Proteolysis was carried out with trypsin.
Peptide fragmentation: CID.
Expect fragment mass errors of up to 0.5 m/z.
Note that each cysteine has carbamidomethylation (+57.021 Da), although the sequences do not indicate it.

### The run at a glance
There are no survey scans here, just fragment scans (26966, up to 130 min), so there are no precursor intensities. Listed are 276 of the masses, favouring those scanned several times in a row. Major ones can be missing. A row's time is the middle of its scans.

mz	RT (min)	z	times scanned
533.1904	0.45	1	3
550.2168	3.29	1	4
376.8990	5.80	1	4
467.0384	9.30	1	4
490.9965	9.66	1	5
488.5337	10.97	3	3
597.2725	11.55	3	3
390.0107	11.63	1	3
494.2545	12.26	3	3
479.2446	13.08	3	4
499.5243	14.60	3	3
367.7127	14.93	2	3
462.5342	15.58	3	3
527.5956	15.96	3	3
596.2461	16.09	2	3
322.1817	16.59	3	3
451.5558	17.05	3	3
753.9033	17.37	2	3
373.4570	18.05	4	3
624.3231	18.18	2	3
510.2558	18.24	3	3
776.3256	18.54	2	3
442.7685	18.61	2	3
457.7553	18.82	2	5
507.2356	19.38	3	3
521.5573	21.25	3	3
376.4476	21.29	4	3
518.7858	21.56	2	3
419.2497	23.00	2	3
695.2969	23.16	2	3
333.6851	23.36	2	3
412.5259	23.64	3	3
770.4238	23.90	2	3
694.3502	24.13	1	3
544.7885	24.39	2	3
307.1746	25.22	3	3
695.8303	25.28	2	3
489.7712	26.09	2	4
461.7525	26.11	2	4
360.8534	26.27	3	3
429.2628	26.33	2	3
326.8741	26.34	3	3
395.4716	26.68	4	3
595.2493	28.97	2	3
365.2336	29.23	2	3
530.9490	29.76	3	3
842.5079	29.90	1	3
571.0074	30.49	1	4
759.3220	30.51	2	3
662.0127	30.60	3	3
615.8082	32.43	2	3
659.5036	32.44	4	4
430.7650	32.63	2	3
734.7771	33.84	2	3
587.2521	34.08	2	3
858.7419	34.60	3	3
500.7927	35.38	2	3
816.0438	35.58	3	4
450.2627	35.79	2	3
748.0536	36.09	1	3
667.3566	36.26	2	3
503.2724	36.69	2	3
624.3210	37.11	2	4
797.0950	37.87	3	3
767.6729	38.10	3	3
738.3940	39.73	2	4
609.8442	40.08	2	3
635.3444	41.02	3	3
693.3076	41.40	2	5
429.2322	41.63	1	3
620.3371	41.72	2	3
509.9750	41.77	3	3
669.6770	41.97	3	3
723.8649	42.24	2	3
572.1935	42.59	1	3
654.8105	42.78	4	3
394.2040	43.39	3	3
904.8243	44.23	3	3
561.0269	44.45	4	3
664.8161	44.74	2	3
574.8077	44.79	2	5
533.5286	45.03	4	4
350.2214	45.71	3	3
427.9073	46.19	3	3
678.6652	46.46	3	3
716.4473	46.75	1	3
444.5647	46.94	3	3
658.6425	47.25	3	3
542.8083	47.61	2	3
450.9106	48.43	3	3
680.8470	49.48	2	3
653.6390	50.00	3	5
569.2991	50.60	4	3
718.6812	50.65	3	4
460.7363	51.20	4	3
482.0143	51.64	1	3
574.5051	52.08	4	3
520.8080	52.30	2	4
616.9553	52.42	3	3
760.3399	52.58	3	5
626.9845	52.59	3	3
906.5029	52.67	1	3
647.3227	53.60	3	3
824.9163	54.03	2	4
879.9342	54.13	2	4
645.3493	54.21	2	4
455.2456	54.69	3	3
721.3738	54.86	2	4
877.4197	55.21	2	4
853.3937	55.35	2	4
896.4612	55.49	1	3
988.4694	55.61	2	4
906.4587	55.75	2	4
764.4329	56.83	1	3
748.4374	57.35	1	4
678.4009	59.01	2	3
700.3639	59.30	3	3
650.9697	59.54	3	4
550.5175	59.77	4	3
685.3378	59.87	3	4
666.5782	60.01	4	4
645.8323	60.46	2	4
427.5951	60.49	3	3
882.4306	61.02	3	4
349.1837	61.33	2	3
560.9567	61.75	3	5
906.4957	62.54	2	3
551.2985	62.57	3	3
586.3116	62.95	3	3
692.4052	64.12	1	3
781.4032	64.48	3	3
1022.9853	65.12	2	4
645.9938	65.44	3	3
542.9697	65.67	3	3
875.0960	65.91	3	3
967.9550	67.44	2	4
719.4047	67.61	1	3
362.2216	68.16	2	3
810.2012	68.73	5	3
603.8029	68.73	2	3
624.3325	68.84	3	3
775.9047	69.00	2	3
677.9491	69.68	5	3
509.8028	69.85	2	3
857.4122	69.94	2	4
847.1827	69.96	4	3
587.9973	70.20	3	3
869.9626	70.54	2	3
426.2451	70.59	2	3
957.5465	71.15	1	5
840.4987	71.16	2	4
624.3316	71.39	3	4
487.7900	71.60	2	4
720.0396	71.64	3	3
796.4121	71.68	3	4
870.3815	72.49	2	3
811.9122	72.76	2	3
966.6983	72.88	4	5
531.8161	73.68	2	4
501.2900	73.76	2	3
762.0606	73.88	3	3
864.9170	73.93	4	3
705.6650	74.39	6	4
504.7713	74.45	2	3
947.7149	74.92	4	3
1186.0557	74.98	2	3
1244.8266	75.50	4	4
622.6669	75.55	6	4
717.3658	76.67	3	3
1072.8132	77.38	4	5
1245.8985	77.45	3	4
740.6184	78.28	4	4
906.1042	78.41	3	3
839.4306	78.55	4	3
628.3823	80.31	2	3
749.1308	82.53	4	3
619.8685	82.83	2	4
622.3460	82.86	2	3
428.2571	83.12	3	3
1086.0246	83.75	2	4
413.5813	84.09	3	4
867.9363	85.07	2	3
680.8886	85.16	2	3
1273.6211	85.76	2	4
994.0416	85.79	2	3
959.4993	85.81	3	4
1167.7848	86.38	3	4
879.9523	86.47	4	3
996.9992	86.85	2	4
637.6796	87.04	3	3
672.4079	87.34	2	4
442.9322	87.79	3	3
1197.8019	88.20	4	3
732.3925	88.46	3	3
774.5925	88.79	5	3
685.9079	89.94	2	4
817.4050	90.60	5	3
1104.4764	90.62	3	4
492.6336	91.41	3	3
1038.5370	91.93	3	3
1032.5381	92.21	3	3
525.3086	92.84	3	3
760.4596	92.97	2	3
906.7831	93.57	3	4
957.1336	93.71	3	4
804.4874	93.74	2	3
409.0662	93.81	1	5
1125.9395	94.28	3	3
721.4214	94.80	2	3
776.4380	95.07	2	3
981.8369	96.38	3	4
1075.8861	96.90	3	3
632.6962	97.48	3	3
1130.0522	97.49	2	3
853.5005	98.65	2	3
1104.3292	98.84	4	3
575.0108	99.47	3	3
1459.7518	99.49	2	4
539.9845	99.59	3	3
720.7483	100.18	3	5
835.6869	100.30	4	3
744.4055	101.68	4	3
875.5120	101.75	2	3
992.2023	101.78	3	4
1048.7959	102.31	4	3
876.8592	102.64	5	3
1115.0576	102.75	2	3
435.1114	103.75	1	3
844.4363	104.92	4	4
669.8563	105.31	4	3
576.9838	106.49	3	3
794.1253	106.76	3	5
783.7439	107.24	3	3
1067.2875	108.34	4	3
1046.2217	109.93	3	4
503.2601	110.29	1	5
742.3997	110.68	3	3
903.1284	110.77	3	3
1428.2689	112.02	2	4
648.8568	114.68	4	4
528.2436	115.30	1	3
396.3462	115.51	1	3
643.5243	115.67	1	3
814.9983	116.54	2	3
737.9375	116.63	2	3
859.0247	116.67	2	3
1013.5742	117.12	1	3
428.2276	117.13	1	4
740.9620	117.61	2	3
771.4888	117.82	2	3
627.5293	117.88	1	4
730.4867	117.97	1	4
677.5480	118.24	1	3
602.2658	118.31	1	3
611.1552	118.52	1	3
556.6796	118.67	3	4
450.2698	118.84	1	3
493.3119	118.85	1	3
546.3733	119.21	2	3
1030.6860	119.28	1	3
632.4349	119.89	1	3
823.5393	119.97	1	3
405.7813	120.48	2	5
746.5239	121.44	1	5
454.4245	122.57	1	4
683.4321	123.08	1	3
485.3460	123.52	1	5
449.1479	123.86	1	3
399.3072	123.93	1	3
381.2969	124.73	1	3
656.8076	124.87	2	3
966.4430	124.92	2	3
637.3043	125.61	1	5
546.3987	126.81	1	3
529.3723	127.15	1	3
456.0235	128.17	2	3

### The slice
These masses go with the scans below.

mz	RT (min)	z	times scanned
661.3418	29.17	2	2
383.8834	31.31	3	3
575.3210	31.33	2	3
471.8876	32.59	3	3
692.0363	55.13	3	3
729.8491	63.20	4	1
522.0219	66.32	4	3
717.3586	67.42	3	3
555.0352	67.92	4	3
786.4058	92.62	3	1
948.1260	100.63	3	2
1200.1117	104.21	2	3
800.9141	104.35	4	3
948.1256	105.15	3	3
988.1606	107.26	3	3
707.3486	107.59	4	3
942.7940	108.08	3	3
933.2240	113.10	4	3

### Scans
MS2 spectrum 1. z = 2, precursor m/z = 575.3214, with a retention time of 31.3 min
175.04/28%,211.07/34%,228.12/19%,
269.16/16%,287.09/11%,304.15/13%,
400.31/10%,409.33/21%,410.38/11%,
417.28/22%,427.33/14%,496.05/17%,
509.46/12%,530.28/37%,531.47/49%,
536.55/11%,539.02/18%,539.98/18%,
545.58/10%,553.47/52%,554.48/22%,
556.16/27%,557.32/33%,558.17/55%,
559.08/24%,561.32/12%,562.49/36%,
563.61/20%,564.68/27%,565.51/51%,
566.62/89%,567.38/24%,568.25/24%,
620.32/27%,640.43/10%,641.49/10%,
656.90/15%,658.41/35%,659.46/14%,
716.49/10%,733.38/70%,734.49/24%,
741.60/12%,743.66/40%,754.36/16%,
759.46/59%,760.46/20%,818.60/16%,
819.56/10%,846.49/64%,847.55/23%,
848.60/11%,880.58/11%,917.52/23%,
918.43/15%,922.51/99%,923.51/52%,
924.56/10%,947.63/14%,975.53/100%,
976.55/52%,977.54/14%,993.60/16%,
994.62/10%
First choice: ARYTQLIER
Reliability: 0.99
Next best: n/a
Identified fragments: y(1) at 175.04, y(2) at 304.15, y(3) at 417.28, y(4) at 530.28, y(5) at 658.41, y(6) at 759.46, y(7) at 922.51, y(8)^2 at 539.98, b(2) at 228.12, b(5) at 620.32, b(6) at 733.38, b(7) at 846.49, b(8) at 975.53, y(2)-17 at 287.09, y(5)-18 at 640.43, b(2)-17 at 211.07, p-18^2 at 566.62, y(5) M+1 at 659.46, b(6) M+1 at 734.49, y(6) M+1 at 760.46, b(7) M+1 at 847.55, y(7) M+1 at 923.51, b(8) M+1 at 976.55

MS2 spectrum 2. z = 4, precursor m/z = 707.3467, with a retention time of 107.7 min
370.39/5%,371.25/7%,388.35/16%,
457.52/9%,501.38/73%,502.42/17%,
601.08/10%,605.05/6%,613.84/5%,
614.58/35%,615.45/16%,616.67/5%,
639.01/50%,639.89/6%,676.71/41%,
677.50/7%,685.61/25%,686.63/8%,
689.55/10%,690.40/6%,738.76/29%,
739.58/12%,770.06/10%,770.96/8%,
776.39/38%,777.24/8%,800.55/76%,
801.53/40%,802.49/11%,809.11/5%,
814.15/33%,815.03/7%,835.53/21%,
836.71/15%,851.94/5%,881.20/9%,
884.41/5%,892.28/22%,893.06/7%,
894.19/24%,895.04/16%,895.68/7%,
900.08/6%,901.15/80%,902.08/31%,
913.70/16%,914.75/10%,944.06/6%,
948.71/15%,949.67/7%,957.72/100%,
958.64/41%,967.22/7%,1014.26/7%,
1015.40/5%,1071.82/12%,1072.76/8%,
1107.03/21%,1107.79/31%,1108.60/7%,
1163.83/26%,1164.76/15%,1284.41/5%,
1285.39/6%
First choice: MQDYTLEAEEGRDMMLLDALIQLK
Reliability: 0.99
Next best: n/a
Identified fragments: y(3) at 388.35, y(4) at 501.38, y(5) at 614.58, y(6) at 685.61, y(7) at 800.55, y(8) at 913.70, y(8)^2 at 457.52, y(14)^2 at 809.11, b(13)^2 at 770.06, b(14)^2 at 835.53, b(15)^2 at 901.15, b(16)^2 at 957.72, b(17)^2 at 1014.26, b(18)^2 at 1071.82, b(19)^2 at 1107.03, b(20)^2 at 1163.83, y(3)-18 at 370.39, y(3)-17 at 371.25, y(8)-18 at 895.68, b(16)-18^2 at 948.71, y(4) M+1 at 502.42, y(5) M+1 at 615.45, y(6) M+1 at 686.63, y(7) M+1 at 801.53, y(8) M+1 at 914.75

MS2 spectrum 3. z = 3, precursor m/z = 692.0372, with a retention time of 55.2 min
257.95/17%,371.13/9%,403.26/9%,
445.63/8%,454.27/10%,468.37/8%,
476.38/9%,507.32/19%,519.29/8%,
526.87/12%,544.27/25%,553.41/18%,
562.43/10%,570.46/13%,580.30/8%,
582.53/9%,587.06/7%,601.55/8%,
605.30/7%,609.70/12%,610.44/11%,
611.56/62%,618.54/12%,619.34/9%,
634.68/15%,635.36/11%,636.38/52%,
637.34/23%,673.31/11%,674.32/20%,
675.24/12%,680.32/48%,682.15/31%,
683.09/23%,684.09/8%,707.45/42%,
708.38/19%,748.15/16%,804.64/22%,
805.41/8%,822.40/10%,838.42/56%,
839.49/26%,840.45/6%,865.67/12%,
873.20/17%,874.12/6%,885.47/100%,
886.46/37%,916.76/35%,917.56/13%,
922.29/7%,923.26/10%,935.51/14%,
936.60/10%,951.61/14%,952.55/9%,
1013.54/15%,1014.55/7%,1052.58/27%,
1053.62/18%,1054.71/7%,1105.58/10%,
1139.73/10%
First choice: LESHLQNLSTLMAPTYKK
Reliability: 0.99
Next best: n/a
Identified fragments: y(5) at 636.38, y(6) at 707.45, y(7) at 838.42, y(8) at 951.61, y(8)^2 at 476.38, y(9) at 1052.58, y(9)^2 at 526.87, y(10) at 1139.73, y(10)^2 at 570.46, y(13)^2 at 748.15, y(14)^2 at 804.64, y(15)^2 at 873.20, y(16)^2 at 916.76, y(16)^3 at 611.56, b(5) at 580.30, b(7) at 822.40, b(8) at 935.51, b(8)^2 at 468.37, b(10)^2 at 562.43, b(10)-18 at 1105.58, b(10)-18^2 at 553.41, y(5) M+1 at 637.34, y(7) M+1 at 839.49, b(8) M+1 at 936.60, y(8) M+1 at 952.55, y(9) M+1 at 1053.62

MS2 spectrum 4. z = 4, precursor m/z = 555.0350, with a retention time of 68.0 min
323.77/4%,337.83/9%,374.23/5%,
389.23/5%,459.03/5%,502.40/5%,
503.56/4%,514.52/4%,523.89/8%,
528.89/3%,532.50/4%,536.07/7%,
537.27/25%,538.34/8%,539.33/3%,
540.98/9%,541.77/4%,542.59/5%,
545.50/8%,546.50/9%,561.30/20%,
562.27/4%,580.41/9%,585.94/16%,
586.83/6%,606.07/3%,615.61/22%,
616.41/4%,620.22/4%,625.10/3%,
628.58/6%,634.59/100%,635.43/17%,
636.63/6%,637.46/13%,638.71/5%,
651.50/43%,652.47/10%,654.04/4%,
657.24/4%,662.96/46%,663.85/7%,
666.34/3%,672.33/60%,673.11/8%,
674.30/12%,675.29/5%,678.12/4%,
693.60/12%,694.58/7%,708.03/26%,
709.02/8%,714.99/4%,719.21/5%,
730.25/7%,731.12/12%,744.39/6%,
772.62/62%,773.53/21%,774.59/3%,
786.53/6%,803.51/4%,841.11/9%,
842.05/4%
First choice: FRGREPQLDAMLEHYGIKG
Reliability: 0.99
Next best: n/a
Identified fragments: y(4) at 374.23, y(5) at 537.27, y(6) at 674.30, y(6)^2 at 337.83, y(7) at 803.51, b(10)^2 at 585.94, b(11)^2 at 651.50, b(12)^2 at 708.03, b(13)^2 at 772.62, b(14)^2 at 841.11, b(15)^3 at 615.61, b(16)^3 at 634.59, b(17)^3 at 672.33, y(5) M+1 at 538.34, y(6) M+1 at 675.29

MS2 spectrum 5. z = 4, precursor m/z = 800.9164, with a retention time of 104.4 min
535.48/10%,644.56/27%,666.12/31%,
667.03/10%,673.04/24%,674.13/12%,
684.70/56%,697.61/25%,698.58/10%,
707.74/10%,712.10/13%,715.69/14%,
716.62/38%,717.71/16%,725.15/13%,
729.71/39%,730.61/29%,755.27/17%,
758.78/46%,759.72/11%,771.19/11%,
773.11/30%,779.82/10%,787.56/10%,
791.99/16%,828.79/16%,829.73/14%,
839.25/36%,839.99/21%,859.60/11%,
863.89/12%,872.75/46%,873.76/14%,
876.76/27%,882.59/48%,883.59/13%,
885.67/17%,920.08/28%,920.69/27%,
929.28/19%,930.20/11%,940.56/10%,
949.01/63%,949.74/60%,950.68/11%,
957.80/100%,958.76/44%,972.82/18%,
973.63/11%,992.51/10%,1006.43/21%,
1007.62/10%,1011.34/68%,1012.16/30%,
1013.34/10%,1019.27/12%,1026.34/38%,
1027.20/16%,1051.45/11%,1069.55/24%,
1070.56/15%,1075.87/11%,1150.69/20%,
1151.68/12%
First choice: GLDASIEHDIVHGLQALPSRIEQMLSQDK
Reliability: 0.99
Next best: n/a
Identified fragments: y(12)^2 at 716.62, y(15)^2 at 872.75, y(16)^2 at 929.28, y(17)^2 at 957.80, y(18)^2 at 1026.34, y(18)^3 at 684.70, y(19)^2 at 1075.87, y(22)^3 at 839.25, b(10) at 1051.45, b(11) at 1150.69, b(12)^2 at 644.56, b(13)^2 at 673.04, b(14)^2 at 729.71, b(17)^2 at 885.67, b(11) M+1 at 1151.68

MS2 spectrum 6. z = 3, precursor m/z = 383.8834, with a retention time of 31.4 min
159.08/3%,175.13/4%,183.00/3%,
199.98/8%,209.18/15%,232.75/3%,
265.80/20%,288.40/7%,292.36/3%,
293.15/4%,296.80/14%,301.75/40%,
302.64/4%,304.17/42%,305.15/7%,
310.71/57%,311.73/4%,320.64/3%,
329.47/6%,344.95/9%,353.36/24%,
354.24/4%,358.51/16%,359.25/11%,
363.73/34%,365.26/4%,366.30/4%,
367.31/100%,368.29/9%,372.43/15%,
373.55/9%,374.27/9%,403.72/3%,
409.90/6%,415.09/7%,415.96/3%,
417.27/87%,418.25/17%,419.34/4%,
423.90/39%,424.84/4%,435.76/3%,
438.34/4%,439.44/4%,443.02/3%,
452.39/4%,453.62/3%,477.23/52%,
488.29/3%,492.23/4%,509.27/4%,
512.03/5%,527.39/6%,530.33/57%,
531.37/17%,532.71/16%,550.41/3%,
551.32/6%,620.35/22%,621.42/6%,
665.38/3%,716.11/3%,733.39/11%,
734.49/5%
Same neutral mass as scan 1, in a different charge state and at about the same time. Shared peaks include scan 1's b(5), b(6), y(1), y(2), y(3) and y(4).
First choice: ARYTQLIER
Reliability: 0.99
Next best: n/a
Identified fragments: y(1) at 175.13, y(2) at 304.17, y(3) at 417.27, y(3)^2 at 209.18, y(4) at 530.33, y(4)^2 at 265.80, b(4) at 492.23, b(5) at 620.35, b(5)^2 at 310.71, b(6) at 733.39, b(6)^2 at 367.31, b(7)^2 at 423.90, b(8)^2 at 488.29, b(3)-17 at 374.27, b(5)-18^2 at 301.75, y(3) M+1 at 418.25, y(4) M+1 at 531.37, b(5) M+1 at 621.42, b(6) M+1 at 734.49

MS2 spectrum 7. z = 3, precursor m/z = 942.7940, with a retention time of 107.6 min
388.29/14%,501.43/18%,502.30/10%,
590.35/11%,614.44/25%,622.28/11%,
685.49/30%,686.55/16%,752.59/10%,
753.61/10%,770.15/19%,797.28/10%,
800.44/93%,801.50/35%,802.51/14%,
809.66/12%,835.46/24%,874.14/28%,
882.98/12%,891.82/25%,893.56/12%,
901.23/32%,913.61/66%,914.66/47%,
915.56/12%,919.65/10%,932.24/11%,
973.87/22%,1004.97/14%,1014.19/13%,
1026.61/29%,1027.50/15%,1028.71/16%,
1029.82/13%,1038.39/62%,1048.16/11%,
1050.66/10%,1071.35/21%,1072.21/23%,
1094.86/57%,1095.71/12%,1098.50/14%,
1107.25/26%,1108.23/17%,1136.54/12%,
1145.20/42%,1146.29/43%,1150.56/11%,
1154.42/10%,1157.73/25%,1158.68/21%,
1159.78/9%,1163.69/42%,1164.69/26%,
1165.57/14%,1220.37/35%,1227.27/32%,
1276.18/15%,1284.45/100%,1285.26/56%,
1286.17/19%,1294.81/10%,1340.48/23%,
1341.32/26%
The same neutral mass as scan 2, at another charge and at about the same time. The peaks in common include scan 2's b(19)^2, b(20)^2, y(3), y(4), y(5), y(6), y(7) and y(8).
First choice: MQDYTLEAEEGRDMMLLDALIQLK
Reliability: 0.99
Next best: n/a
Identified fragments: y(3) at 388.29, y(4) at 501.43, y(5) at 614.44, y(6) at 685.49, y(7) at 800.44, y(8) at 913.61, y(9) at 1026.61, y(10) at 1157.73, y(17)^2 at 973.87, y(18)^2 at 1038.39, y(19)^2 at 1094.86, y(20)^2 at 1145.20, b(13)^2 at 770.15, b(14)^2 at 835.46, b(15)^2 at 901.23, b(17)^2 at 1014.19, b(18)^2 at 1071.35, b(19)^2 at 1107.25, b(20)^2 at 1163.69, b(21)^2 at 1220.37, b(5)-17 at 622.28, b(17)-18^2 at 1004.97, y(22)^2 or b(22)^2 at 1284.45, y(6) M+1 at 686.55, y(7) M+1 at 801.50, y(8) M+1 at 914.66, y(9) M+1 at 1027.50, y(10) M+1 at 1158.68

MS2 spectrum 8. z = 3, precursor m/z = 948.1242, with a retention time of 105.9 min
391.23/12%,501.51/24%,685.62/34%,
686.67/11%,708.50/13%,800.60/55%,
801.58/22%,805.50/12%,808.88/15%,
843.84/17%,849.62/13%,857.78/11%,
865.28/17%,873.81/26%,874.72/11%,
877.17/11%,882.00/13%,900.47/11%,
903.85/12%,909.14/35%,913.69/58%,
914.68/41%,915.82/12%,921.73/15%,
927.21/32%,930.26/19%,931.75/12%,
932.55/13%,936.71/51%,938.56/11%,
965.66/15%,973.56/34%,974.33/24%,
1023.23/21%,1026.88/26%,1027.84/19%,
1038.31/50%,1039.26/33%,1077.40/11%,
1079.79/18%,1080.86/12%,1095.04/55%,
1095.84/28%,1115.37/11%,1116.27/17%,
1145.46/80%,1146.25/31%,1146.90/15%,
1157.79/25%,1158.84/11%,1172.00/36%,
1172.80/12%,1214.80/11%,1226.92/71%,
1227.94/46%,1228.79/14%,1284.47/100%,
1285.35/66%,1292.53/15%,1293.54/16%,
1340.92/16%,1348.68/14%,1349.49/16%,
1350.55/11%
Compared with scan 7, this peptide measures about 15.99 Da heavier. Shared peaks include scan 7's y(7), y(8), y(9), y(10), y(17)^2, y(18)^2, y(19)^2 and y(20)^2. Shifted by that mass, divided by the ion's charge: that scan's b(15)^2 to 909.14, b(18)^2 to 1079.79, b(19)^2 to 1115.37, b(20)^2 to 1172.00.
First choice: M(ox)QDYTLEAEEGRDMMLLDALIQLK
Reliability: 0.99
Next best: n/a
Identified fragments: y(4) at 501.51, y(6) at 685.62, y(7) at 800.60, y(8) at 913.69, y(9) at 1026.88, y(10) at 1157.79, y(15)^2 at 873.81, y(17)^2 at 973.56, y(18)^2 at 1038.31, y(19)^2 at 1095.04, y(20)^2 at 1145.46, y(21)^2 at 1226.92, y(22)^2 at 1284.47, b(3) at 391.23, b(15)^2 at 909.14, b(16)^2 at 965.66, b(18)^2 at 1079.79, b(19)^2 at 1115.37, b(20)^2 at 1172.00, b(22)^2 at 1292.53, y(6) M+1 at 686.67, y(7) M+1 at 801.58, y(8) M+1 at 914.68, y(9) M+1 at 1027.84, y(10) M+1 at 1158.84

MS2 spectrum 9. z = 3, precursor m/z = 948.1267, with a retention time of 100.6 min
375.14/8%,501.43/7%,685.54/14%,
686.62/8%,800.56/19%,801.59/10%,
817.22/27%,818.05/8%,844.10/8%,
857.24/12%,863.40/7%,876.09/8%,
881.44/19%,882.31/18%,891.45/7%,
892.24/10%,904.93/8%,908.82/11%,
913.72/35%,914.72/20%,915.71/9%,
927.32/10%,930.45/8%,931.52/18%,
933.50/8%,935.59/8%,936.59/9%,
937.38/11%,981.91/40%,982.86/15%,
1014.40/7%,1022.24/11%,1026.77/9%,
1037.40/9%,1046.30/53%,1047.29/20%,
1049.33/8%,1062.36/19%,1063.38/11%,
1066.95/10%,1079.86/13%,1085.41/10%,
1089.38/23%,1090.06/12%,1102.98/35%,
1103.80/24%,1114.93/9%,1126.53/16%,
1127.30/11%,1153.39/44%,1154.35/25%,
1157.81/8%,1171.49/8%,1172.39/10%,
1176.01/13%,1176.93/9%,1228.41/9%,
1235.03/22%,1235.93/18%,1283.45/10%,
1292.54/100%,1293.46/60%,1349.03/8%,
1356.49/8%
Same precursor as scan 8, but 5 min earlier. A modification may sit on another residue here, which would move the fragments between the two sites. Recurring here: scan 8's b(18)^2, b(19)^2, y(4), y(6), y(7), y(8), y(9) and y(10).
First choice: MQDYTLEAEEGRDM(ox)MLLDALIQLK
Reliability: 0.80
Next best: MQDYTLEAEEGRDMM(ox)LLDALIQLK - 0.20
Identified fragments for the first candidate: y(4) at 501.43, y(6) at 685.54, y(7) at 800.56, y(8) at 913.72, y(9) at 1026.77, y(10) at 1157.81, y(14)^2 at 817.22, y(17)^2 at 981.91, y(18)^2 at 1046.30, y(19)^2 at 1102.98, y(20)^2 at 1153.39, y(21)^2 at 1235.03, y(23)^2 at 1356.49, b(3) at 375.14, b(15)^2 at 908.82, b(17)^2 at 1022.24, b(18)^2 at 1079.86, b(19)^2 at 1114.93, b(20)^2 at 1171.49, b(21)^2 at 1228.41, b(23)^2 at 1349.03, b(7)-18 at 863.40, b(8)-17 at 935.59, b(7) or y(15)^2 at 881.44, y(22)^2 or b(22)^2 at 1292.54, y(6) M+1 at 686.62, y(7) M+1 at 801.59, y(8) M+1 at 914.72

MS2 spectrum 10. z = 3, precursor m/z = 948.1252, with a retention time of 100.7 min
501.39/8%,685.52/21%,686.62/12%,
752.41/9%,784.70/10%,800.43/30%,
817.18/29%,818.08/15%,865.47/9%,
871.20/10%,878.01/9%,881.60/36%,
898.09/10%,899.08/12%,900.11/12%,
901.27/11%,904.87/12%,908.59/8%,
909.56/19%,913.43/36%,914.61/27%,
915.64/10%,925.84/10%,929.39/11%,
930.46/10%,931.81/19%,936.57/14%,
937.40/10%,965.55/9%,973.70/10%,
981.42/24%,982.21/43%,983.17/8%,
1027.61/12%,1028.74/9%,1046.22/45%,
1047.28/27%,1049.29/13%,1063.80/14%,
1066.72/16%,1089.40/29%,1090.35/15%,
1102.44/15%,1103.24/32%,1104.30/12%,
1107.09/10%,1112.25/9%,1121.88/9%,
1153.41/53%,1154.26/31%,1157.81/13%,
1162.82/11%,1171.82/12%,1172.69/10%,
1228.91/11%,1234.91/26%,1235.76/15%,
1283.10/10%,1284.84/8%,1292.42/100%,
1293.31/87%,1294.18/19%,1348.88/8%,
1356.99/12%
The same precursor as scan 8, but 5 min earlier. A modification may sit on another residue here, which would move the fragments between the two sites. Recurring here: scan 8's b(16)^2, b(20)^2, y(4), y(6), y(7), y(8) and y(10).
First choice: MQDYTLEAEEGRDM(ox)MLLDALIQLK
Reliability: 0.85
Next best: MQDYTLEAEEGRDMM(ox)LLDALIQLK - 0.10
Identified fragments for the first candidate: y(4) at 501.39, y(6) at 685.52, y(7) at 800.43, y(8) at 913.43, y(10) at 1157.81, y(14)^2 at 817.18, y(15)^2 at 881.60, y(17)^2 at 981.42, y(18)^2 at 1046.22, y(19)^2 at 1102.44, y(20)^2 at 1153.41, y(21)^2 at 1234.91, b(6) at 752.41, b(16)^2 at 965.55, b(20)^2 at 1171.82, b(23)^2 at 1348.88, y(22)^2 or b(22)^2 at 1292.42, y(6) M+1 at 686.62, y(8) M+1 at 914.61

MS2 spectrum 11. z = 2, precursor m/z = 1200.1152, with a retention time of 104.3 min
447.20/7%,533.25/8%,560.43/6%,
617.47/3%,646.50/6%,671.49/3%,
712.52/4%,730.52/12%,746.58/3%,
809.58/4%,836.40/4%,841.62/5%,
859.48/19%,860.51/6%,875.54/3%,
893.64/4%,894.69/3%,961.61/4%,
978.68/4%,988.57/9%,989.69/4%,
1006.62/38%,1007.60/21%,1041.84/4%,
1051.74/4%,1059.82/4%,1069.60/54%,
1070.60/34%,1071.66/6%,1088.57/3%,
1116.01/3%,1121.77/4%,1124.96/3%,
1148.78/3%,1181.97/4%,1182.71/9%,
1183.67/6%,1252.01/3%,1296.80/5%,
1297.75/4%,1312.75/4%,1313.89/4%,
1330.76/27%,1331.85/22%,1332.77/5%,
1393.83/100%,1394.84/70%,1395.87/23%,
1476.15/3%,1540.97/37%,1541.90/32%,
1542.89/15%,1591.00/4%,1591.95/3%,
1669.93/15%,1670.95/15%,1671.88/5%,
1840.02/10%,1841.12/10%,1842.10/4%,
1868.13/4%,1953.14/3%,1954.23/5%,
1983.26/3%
First choice: K(ac)FELGLEFPNLPYYIDGDVK
Reliability: 0.95
Next best: n/a
Identified fragments: y(5) at 533.25, y(6) at 646.50, y(7) at 809.58, y(9) at 1069.60, y(10) at 1182.71, y(11) at 1296.80, y(12) at 1393.83, y(13) at 1540.97, y(14) at 1669.93, y(16) at 1840.02, y(17) at 1953.14, y(18)^2 at 1041.84, b(3) at 447.20, b(4) at 560.43, b(5) at 617.47, b(6) at 730.52, b(7) at 859.48, b(8) at 1006.62, b(11) at 1330.76, b(13) at 1591.00, y(9)-18 at 1051.74, b(6)-18 at 712.52, b(7)-18 at 841.62, b(8)-18 at 988.57, b(11)-18 at 1312.75, b(11)-17 at 1313.89, a(8) at 978.68, b(7) M+1 at 860.51, b(8) M+1 at 1007.60, y(9) M+1 at 1070.60, y(10) M+1 at 1183.67, y(11) M+1 at 1297.75, b(11) M+1 at 1331.85, y(12) M+1 at 1394.84, y(13) M+1 at 1541.90, b(13) M+1 at 1591.95, y(14) M+1 at 1670.95, y(16) M+1 at 1841.12

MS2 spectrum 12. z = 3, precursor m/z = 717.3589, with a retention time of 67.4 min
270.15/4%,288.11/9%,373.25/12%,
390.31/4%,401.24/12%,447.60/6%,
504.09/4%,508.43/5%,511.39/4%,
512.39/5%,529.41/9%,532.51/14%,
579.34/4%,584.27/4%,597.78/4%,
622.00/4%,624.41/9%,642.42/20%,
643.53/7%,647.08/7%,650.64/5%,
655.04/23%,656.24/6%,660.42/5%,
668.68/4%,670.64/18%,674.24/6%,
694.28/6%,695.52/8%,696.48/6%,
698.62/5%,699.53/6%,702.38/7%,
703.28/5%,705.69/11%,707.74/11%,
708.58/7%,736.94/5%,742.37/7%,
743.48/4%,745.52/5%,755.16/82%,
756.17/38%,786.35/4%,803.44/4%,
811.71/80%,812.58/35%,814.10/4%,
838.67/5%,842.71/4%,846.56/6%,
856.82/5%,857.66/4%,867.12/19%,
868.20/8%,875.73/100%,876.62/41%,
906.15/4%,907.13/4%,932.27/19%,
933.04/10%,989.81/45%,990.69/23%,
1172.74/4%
First choice: ATDIQLAENMGINGLRYDR
Reliability: 0.99
Next best: n/a
Identified fragments: y(9)^2 at 532.51, y(10)^2 at 597.78, y(11)^2 at 655.04, y(13)^2 at 755.16, y(14)^2 at 811.71, y(15)^2 at 875.73, y(16)^2 at 932.27, y(17)^2 at 989.81, b(3) at 288.11, b(4) at 401.24, b(5) at 529.41, b(6) at 642.42, b(3)-18 at 270.15, b(5)-18 at 511.39, b(6)-18 at 624.41, b(7)-18 at 695.52, a(4) at 373.25, b(6) M+1 at 643.53

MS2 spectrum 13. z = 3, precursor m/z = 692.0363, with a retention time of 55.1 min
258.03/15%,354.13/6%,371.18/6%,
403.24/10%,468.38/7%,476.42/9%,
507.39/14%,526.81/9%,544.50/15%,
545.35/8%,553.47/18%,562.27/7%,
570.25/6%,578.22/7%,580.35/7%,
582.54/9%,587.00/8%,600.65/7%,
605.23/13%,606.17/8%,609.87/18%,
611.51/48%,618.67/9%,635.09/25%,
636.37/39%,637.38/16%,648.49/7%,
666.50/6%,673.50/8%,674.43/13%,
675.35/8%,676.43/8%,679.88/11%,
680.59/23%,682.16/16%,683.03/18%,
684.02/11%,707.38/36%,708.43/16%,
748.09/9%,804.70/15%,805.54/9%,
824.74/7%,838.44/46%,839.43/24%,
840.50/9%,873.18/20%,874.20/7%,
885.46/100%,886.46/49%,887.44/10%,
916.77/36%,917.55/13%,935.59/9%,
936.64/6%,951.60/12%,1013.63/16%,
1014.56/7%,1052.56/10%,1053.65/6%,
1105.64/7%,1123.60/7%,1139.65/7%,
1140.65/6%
Same precursor as scan 3 and at about the same time. Shared peaks include that scan's y(9)^2, y(10), y(10)^2, y(13)^2, y(14)^2, y(15)^2, y(16)^2 and y(16)^3.
First choice: LESHLQNLSTLMAPTYKK
Reliability: 0.99
Next best: n/a
Identified fragments: y(5) at 636.37, y(6) at 707.38, y(7) at 838.44, y(8) at 951.60, y(8)^2 at 476.42, y(9) at 1052.56, y(9)^2 at 526.81, y(10) at 1139.65, y(10)^2 at 570.25, y(13)^2 at 748.09, y(14)^2 at 804.70, y(15)^2 at 873.18, y(15)^3 at 582.54, y(16)^2 at 916.77, y(16)^3 at 611.51, b(5) at 580.35, b(8) at 935.59, b(8)^2 at 468.38, b(10) at 1123.60, b(10)-18 at 1105.64, b(10)-18^2 at 553.47, b(11)-18^2 at 609.87, y(5) M+1 at 637.38, y(7) M+1 at 839.43, b(8) M+1 at 936.64, y(9) M+1 at 1053.65

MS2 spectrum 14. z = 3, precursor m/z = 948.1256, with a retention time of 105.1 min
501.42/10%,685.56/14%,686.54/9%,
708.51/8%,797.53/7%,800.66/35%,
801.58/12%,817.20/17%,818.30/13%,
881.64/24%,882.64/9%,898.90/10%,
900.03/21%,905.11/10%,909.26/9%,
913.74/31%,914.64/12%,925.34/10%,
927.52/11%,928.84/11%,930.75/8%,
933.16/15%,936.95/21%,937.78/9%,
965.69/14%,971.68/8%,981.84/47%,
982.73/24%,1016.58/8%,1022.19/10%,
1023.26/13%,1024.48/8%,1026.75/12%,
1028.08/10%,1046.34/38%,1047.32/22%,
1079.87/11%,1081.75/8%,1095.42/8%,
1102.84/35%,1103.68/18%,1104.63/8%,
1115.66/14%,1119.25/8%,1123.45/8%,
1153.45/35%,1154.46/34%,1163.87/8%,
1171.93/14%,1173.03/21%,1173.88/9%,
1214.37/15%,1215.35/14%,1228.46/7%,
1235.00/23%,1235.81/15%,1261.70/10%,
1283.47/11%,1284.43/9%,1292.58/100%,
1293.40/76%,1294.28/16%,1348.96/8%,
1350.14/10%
The same precursor as scan 10, but 4 min later. A modification may sit on another residue here, which would move the fragments between the two sites. Shared peaks include that scan's y(7), y(8), y(14)^2, y(17)^2, y(18)^2, y(19)^2, y(20)^2 and y(21)^2.
First choice: MQDYTLEAEEGRDMM(ox)LLDALIQLK
Reliability: 0.75
Next best: MQDYTLEAEEGRDM(ox)MLLDALIQLK - 0.20
Identified fragments for the first candidate: y(4) at 501.42, y(6) at 685.56, y(7) at 800.66, y(8) at 913.74, y(9) at 1026.75, y(14)^2 at 817.20, y(17)^2 at 981.84, y(18)^2 at 1046.34, y(19)^2 at 1102.84, y(20)^2 at 1153.45, y(21)^2 at 1235.00, b(9) at 1081.75, b(15)^2 at 909.26, b(16)^2 at 965.69, b(17)^2 at 1022.19, b(18)^2 at 1079.87, b(20)^2 at 1171.93, b(21)^2 at 1228.46, b(23)^2 at 1348.96, y(15)^2 or b(7) at 881.64, b(22)-18^2 or y(22)-18^2 at 1283.47, y(22)^2 or b(22)^2 at 1292.58, y(7) M+1 at 801.58, y(8) M+1 at 914.64

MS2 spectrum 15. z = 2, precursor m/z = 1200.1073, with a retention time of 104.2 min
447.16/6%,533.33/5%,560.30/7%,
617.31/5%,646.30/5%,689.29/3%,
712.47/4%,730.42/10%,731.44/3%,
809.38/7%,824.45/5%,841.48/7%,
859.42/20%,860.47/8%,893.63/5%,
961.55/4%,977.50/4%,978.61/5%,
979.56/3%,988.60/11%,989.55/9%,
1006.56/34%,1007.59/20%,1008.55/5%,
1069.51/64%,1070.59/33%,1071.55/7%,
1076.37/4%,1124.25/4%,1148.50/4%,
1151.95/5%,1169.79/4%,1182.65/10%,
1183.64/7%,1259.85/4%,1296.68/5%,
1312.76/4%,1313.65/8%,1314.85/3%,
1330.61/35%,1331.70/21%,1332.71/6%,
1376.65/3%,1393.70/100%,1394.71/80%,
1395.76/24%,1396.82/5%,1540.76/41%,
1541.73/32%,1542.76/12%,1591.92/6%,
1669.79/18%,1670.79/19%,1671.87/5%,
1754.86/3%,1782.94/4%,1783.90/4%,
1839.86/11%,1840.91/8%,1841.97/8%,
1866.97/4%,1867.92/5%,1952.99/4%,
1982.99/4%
The same precursor as scan 11 and at about the same time. Recurring here: that scan's y(9), y(10), y(11), y(12), y(13), y(14), y(16) and y(17).
First choice: K(ac)FELGLEFPNLPYYIDGDVK
Reliability: 0.95
Next best: n/a
Identified fragments: y(5) at 533.33, y(6) at 646.30, y(7) at 809.38, y(9) at 1069.51, y(10) at 1182.65, y(11) at 1296.68, y(12) at 1393.70, y(13) at 1540.76, y(14) at 1669.79, y(15) at 1782.94, y(16) at 1839.86, y(17) at 1952.99, b(3) at 447.16, b(4) at 560.30, b(5) at 617.31, b(6) at 730.42, b(7) at 859.42, b(8) at 1006.56, b(11) at 1330.61, b(15) at 1866.97, y(12)-17 at 1376.65, b(6)-18 at 712.47, b(7)-18 at 841.48, b(8)-18 at 988.60, b(11)-18 at 1312.76, b(11)-17 at 1313.65, a(8) at 978.61, b(6) M+1 at 731.44, b(7) M+1 at 860.47, b(8) M+1 at 1007.59, y(9) M+1 at 1070.59, y(10) M+1 at 1183.64, b(11)-17 M+1 at 1314.85, b(11) M+1 at 1331.70, y(12) M+1 at 1394.71, y(13) M+1 at 1541.73, y(14) M+1 at 1670.79, y(15) M+1 at 1783.90, y(16) M+1 at 1840.91

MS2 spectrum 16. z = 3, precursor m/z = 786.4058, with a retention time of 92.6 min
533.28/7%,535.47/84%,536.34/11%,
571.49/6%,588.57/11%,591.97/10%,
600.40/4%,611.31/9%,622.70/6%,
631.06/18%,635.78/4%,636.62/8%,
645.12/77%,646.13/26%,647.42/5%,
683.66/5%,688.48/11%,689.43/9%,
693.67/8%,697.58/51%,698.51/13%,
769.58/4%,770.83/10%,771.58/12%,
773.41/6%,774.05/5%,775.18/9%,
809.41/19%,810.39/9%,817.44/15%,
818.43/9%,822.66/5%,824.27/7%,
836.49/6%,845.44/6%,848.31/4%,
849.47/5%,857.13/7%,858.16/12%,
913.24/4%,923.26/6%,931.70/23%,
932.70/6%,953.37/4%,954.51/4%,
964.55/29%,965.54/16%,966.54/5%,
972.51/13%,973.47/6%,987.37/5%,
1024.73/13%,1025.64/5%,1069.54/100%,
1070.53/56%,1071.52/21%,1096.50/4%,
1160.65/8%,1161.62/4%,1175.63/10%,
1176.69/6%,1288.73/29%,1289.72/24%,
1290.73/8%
Against scan 15, the neutral mass is about 42.00 Da lighter. The peaks in common include scan 15's y(5), y(7) and y(9). Shifted by that mass: scan 15's b(7) to 817.44, b(8) to 964.55, b(11) to 1288.73.
First choice: KFELGLEFPNLPYYIDGDVK
Reliability: 0.90
Next best: n/a
Identified fragments: y(5) at 533.28, y(7) at 809.41, y(8) at 972.51, y(9) at 1069.54, y(9)^2 at 535.47, y(10)^2 at 591.97, y(12)^2 at 697.58, y(13)^2 at 770.83, b(7) at 817.44, b(8) at 964.55, b(10) at 1175.63, b(10)^2 at 588.57, b(11) at 1288.73, b(11)^2 at 645.12, b(13)^2 at 775.18, b(15)^2 at 913.24, y(8)-18 at 954.51, b(6) or y(12)-18^2 at 688.48, y(7) M+1 at 810.39, b(7) M+1 at 818.43, b(8) M+1 at 965.54, y(8) M+1 at 973.47, y(9) M+1 at 1070.53, b(10) M+1 at 1176.69, b(11) M+1 at 1289.72

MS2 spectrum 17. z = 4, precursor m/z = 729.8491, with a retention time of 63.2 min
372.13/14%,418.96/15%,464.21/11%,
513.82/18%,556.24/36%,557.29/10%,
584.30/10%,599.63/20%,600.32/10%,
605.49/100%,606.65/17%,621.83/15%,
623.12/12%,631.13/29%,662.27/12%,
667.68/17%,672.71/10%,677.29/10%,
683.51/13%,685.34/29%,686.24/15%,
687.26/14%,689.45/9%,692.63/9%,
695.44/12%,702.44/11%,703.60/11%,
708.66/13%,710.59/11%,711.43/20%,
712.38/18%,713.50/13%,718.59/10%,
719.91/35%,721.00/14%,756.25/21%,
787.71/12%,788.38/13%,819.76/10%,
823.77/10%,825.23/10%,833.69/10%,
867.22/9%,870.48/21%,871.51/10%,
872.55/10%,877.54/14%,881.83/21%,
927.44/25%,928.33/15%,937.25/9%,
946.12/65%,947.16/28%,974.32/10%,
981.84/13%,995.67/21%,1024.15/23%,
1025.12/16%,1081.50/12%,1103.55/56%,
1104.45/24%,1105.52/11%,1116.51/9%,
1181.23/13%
First choice: SGEMRKVEADCRATLGEVGNAEHMLR
Reliability: 0.99
Next best: n/a
Identified fragments: y(4) at 556.24, y(5) at 685.34, y(6) at 756.25, y(7) at 870.48, y(8) at 927.44, y(16)^3 at 605.49, b(6) at 689.45, b(7) at 788.38, b(10) at 1103.55, b(17)^2 at 946.12, b(18)^2 at 995.67, b(19)^2 at 1024.15, b(21)^2 at 1116.51, b(22)^2 at 1181.23, b(12)^2 or y(19)^3 at 710.59, y(4) M+1 at 557.29, y(5) M+1 at 686.24, y(7) M+1 at 871.51, y(8) M+1 at 928.33, b(10) M+1 at 1104.45

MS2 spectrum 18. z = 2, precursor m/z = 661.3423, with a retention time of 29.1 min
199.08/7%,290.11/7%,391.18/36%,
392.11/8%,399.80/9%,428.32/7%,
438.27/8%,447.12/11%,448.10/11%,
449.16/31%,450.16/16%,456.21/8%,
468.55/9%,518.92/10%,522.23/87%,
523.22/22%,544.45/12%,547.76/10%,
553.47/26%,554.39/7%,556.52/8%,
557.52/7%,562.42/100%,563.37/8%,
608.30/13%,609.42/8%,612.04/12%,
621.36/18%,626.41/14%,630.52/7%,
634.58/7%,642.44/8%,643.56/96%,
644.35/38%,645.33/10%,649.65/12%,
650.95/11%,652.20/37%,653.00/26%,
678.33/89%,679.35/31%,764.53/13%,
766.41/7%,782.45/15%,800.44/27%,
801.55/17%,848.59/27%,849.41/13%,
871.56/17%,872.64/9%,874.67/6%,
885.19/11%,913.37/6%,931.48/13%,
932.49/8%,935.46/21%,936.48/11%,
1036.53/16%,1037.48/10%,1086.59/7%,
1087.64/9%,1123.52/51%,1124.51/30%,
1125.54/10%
First choice: VVSTSK(ac)GVMTDR
Reliability: 0.99
Next best: n/a
Identified fragments: y(2) at 290.11, y(3) at 391.18, y(4) at 522.23, y(5) at 621.36, y(6) at 678.33, y(8) at 935.46, y(9) at 1036.53, y(9)^2 at 518.92, y(10) at 1123.52, y(10)^2 at 562.42, y(11)^2 at 612.04, b(2) at 199.08, b(8) at 800.44, b(9) at 931.48, b(5)-18 at 456.21, b(6)-18 at 626.41, b(8)-18 at 782.45, b(9)-18 at 913.37, p-18^2 at 652.20, y(3) M+1 at 392.11, y(4) M+1 at 523.22, y(6) M+1 at 679.35, b(8) M+1 at 801.55, b(9) M+1 at 932.49, y(8) M+1 at 936.48, y(9) M+1 at 1037.48, y(10) M+1 at 1124.51

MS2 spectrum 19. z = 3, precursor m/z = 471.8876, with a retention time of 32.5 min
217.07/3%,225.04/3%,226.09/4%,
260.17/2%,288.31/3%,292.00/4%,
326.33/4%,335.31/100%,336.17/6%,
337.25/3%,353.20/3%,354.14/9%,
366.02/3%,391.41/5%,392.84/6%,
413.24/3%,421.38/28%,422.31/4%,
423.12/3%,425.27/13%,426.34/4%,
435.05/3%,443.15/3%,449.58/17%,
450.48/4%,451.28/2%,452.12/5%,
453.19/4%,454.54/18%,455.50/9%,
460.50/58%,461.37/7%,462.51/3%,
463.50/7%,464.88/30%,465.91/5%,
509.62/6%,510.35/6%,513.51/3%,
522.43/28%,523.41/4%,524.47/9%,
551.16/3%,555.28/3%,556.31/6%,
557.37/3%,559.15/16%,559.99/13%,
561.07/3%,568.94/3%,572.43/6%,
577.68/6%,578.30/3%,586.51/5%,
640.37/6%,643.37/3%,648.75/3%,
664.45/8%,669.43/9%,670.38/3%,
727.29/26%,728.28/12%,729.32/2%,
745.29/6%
First choice: QNQDSGDPFHIR
Reliability: 0.99
Next best: n/a
Identified fragments: y(2) at 288.31, y(3) at 425.27, y(4) at 572.43, y(5) at 669.43, y(5)^2 at 335.31, y(7)^2 at 421.38, y(8)^2 at 464.88, y(9)^2 at 522.43, b(7) at 745.29, b(3)-17 at 354.14, b(7)-18 at 727.29, y(3) M+1 at 426.34, y(5) M+1 at 670.38, b(7)-18 M+1 at 728.28

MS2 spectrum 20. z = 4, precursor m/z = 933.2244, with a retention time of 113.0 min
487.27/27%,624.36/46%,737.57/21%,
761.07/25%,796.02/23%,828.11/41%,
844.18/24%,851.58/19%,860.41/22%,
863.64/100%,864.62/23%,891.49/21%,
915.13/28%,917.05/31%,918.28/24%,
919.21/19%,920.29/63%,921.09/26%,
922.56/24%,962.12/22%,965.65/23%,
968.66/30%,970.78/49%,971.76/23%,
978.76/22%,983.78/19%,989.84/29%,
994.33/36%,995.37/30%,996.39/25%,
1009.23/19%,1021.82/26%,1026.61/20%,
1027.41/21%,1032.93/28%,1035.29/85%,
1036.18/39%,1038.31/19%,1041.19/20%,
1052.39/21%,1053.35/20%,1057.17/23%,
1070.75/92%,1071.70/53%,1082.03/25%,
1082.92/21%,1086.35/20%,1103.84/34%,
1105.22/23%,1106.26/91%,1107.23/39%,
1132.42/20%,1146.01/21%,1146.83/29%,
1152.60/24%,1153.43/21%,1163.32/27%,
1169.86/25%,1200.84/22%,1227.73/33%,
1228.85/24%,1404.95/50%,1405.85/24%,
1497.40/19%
First choice: MYQDLIRNELNEAAETLANFLKDDANIHAIQR
Reliability: 0.99
Next best: n/a
Identified fragments: y(4) at 487.27, y(5) at 624.36, y(7) at 851.58, y(8) at 922.56, y(10) at 1152.60, y(14)^2 at 828.11, y(15)^2 at 863.64, y(17)^2 at 970.78, y(18)^2 at 1035.29, y(19)^2 at 1070.75, y(20)^2 at 1106.26, y(22)^2 at 1227.73, y(27)^3 at 1027.41, y(30)^3 at 1146.01, b(9) at 1163.32, b(13)^2 at 796.02, b(18)^2 at 1038.31, b(24)^2 at 1404.95, b(26)^2 at 1497.40, b(28)^3 at 1082.03, b(7) or y(16)^2 at 920.29, y(10) M+1 at 1153.43

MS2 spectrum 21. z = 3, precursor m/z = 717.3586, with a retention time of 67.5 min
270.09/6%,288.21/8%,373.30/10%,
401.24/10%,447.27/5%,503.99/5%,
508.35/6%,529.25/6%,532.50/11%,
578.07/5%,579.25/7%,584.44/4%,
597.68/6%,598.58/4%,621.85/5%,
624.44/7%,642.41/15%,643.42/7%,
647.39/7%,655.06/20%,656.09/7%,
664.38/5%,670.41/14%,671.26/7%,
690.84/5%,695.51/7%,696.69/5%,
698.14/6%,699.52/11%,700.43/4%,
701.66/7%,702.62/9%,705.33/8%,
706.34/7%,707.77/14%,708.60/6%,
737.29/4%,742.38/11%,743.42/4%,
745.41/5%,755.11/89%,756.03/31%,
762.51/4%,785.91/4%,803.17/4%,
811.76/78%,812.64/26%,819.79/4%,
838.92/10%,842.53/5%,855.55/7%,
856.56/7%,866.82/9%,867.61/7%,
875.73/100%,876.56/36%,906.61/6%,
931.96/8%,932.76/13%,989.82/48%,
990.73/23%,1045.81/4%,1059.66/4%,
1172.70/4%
The same precursor as scan 12 and at about the same time. Recurring here: scan 12's b(6), y(9)^2, y(11)^2, y(13)^2, y(14)^2, y(15)^2, y(16)^2 and y(17)^2.
First choice: ATDIQLAENMGINGLRYDR
Reliability: 0.99
Next best: n/a
Identified fragments: y(9)^2 at 532.50, y(11)^2 at 655.06, y(13)^2 at 755.11, y(14)^2 at 811.76, y(15)^2 at 875.73, y(16)^2 at 931.96, y(17)^2 at 989.82, b(3) at 288.21, b(4) at 401.24, b(5) at 529.25, b(6) at 642.41, b(8) at 842.53, b(3)-18 at 270.09, b(6)-18 at 624.44, b(7)-18 at 695.51, a(4) at 373.30, y(15)-18^2 or y(15)-17^2 at 866.82, b(6) M+1 at 643.42

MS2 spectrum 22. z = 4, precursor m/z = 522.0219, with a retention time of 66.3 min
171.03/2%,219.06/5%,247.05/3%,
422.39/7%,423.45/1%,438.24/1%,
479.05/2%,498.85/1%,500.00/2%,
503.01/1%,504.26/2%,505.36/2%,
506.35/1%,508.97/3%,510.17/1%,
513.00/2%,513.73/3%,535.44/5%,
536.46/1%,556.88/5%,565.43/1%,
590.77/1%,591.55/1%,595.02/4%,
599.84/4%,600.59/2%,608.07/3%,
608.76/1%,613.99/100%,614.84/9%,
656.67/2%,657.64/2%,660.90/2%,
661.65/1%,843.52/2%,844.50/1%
First choice: DMGNVEKIELLPYHELGK
Reliability: 0.99
Next best: n/a
Identified fragments: y(7) at 843.52, y(7)^2 at 422.39, y(8)^2 at 479.05, y(9)^2 at 535.44, y(10)^2 at 599.84, y(16)^3 at 613.99, b(2) at 247.05, b(9)^2 at 508.97, a(2) at 219.06, y(7) M+1 at 844.50

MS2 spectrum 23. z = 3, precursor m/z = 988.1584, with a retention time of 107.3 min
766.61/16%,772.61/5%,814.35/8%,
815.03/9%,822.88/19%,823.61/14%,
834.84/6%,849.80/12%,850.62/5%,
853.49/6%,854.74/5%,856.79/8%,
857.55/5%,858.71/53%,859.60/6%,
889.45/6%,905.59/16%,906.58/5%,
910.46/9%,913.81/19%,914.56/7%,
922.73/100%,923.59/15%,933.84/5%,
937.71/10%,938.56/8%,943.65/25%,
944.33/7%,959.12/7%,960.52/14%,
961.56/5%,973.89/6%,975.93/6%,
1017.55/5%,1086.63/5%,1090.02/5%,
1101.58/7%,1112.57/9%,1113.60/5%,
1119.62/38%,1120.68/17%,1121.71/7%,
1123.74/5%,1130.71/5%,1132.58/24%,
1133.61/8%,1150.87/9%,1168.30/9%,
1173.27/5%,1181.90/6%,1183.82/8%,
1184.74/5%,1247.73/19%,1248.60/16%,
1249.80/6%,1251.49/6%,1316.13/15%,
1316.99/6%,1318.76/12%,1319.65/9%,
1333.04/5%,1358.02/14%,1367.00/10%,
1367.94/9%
First choice: NTNFEDAKVLAEQALAQPTTDELMTLV
Reliability: 0.90
Next best: n/a
Identified fragments: y(10) at 1119.62, y(11) at 1247.73, y(12) at 1318.76, b(10) at 1132.58, b(14)^2 at 766.61, b(15)^2 at 822.88, b(16)^2 at 858.71, b(17)^2 at 922.73, b(24)^2 at 1316.13, b(25)^2 at 1367.00, y(10)-18 at 1101.58, y(10) M+1 at 1120.68, b(10) M+1 at 1133.61, y(11) M+1 at 1248.60, y(12) M+1 at 1319.65

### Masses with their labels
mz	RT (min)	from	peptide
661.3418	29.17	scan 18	VVSTSK(ac)GVMTDR
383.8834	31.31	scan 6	ARYTQLIER
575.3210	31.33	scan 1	ARYTQLIER
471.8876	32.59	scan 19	QNQDSGDPFHIR
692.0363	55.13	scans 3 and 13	LESHLQNLSTLMAPTYKK
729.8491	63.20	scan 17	SGEMRKVEADCRATLGEVGNAEHMLR
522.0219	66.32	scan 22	DMGNVEKIELLPYHELGK
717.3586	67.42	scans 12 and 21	ATDIQLAENMGINGLRYDR
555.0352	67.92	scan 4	FRGREPQLDAMLEHYGIKG
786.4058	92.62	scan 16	KFELGLEFPNLPYYIDGDVK
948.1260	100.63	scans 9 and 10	MQDYTLEAEEGRDM(ox)MLLDALIQLK (site uncertain)
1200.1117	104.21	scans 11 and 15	K(ac)FELGLEFPNLPYYIDGDVK
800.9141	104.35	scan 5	GLDASIEHDIVHGLQALPSRIEQMLSQDK
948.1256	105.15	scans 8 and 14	M(ox)QDYTLEAEEGRDMMLLDALIQLK
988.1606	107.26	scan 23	NTNFEDAKVLAEQALAQPTTDELMTLV
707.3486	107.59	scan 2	MQDYTLEAEEGRDMMLLDALIQLK
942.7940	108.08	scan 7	MQDYTLEAEEGRDMMLLDALIQLK
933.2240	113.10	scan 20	MYQDLIRNELNEAAETLANFLKDDANIHAIQR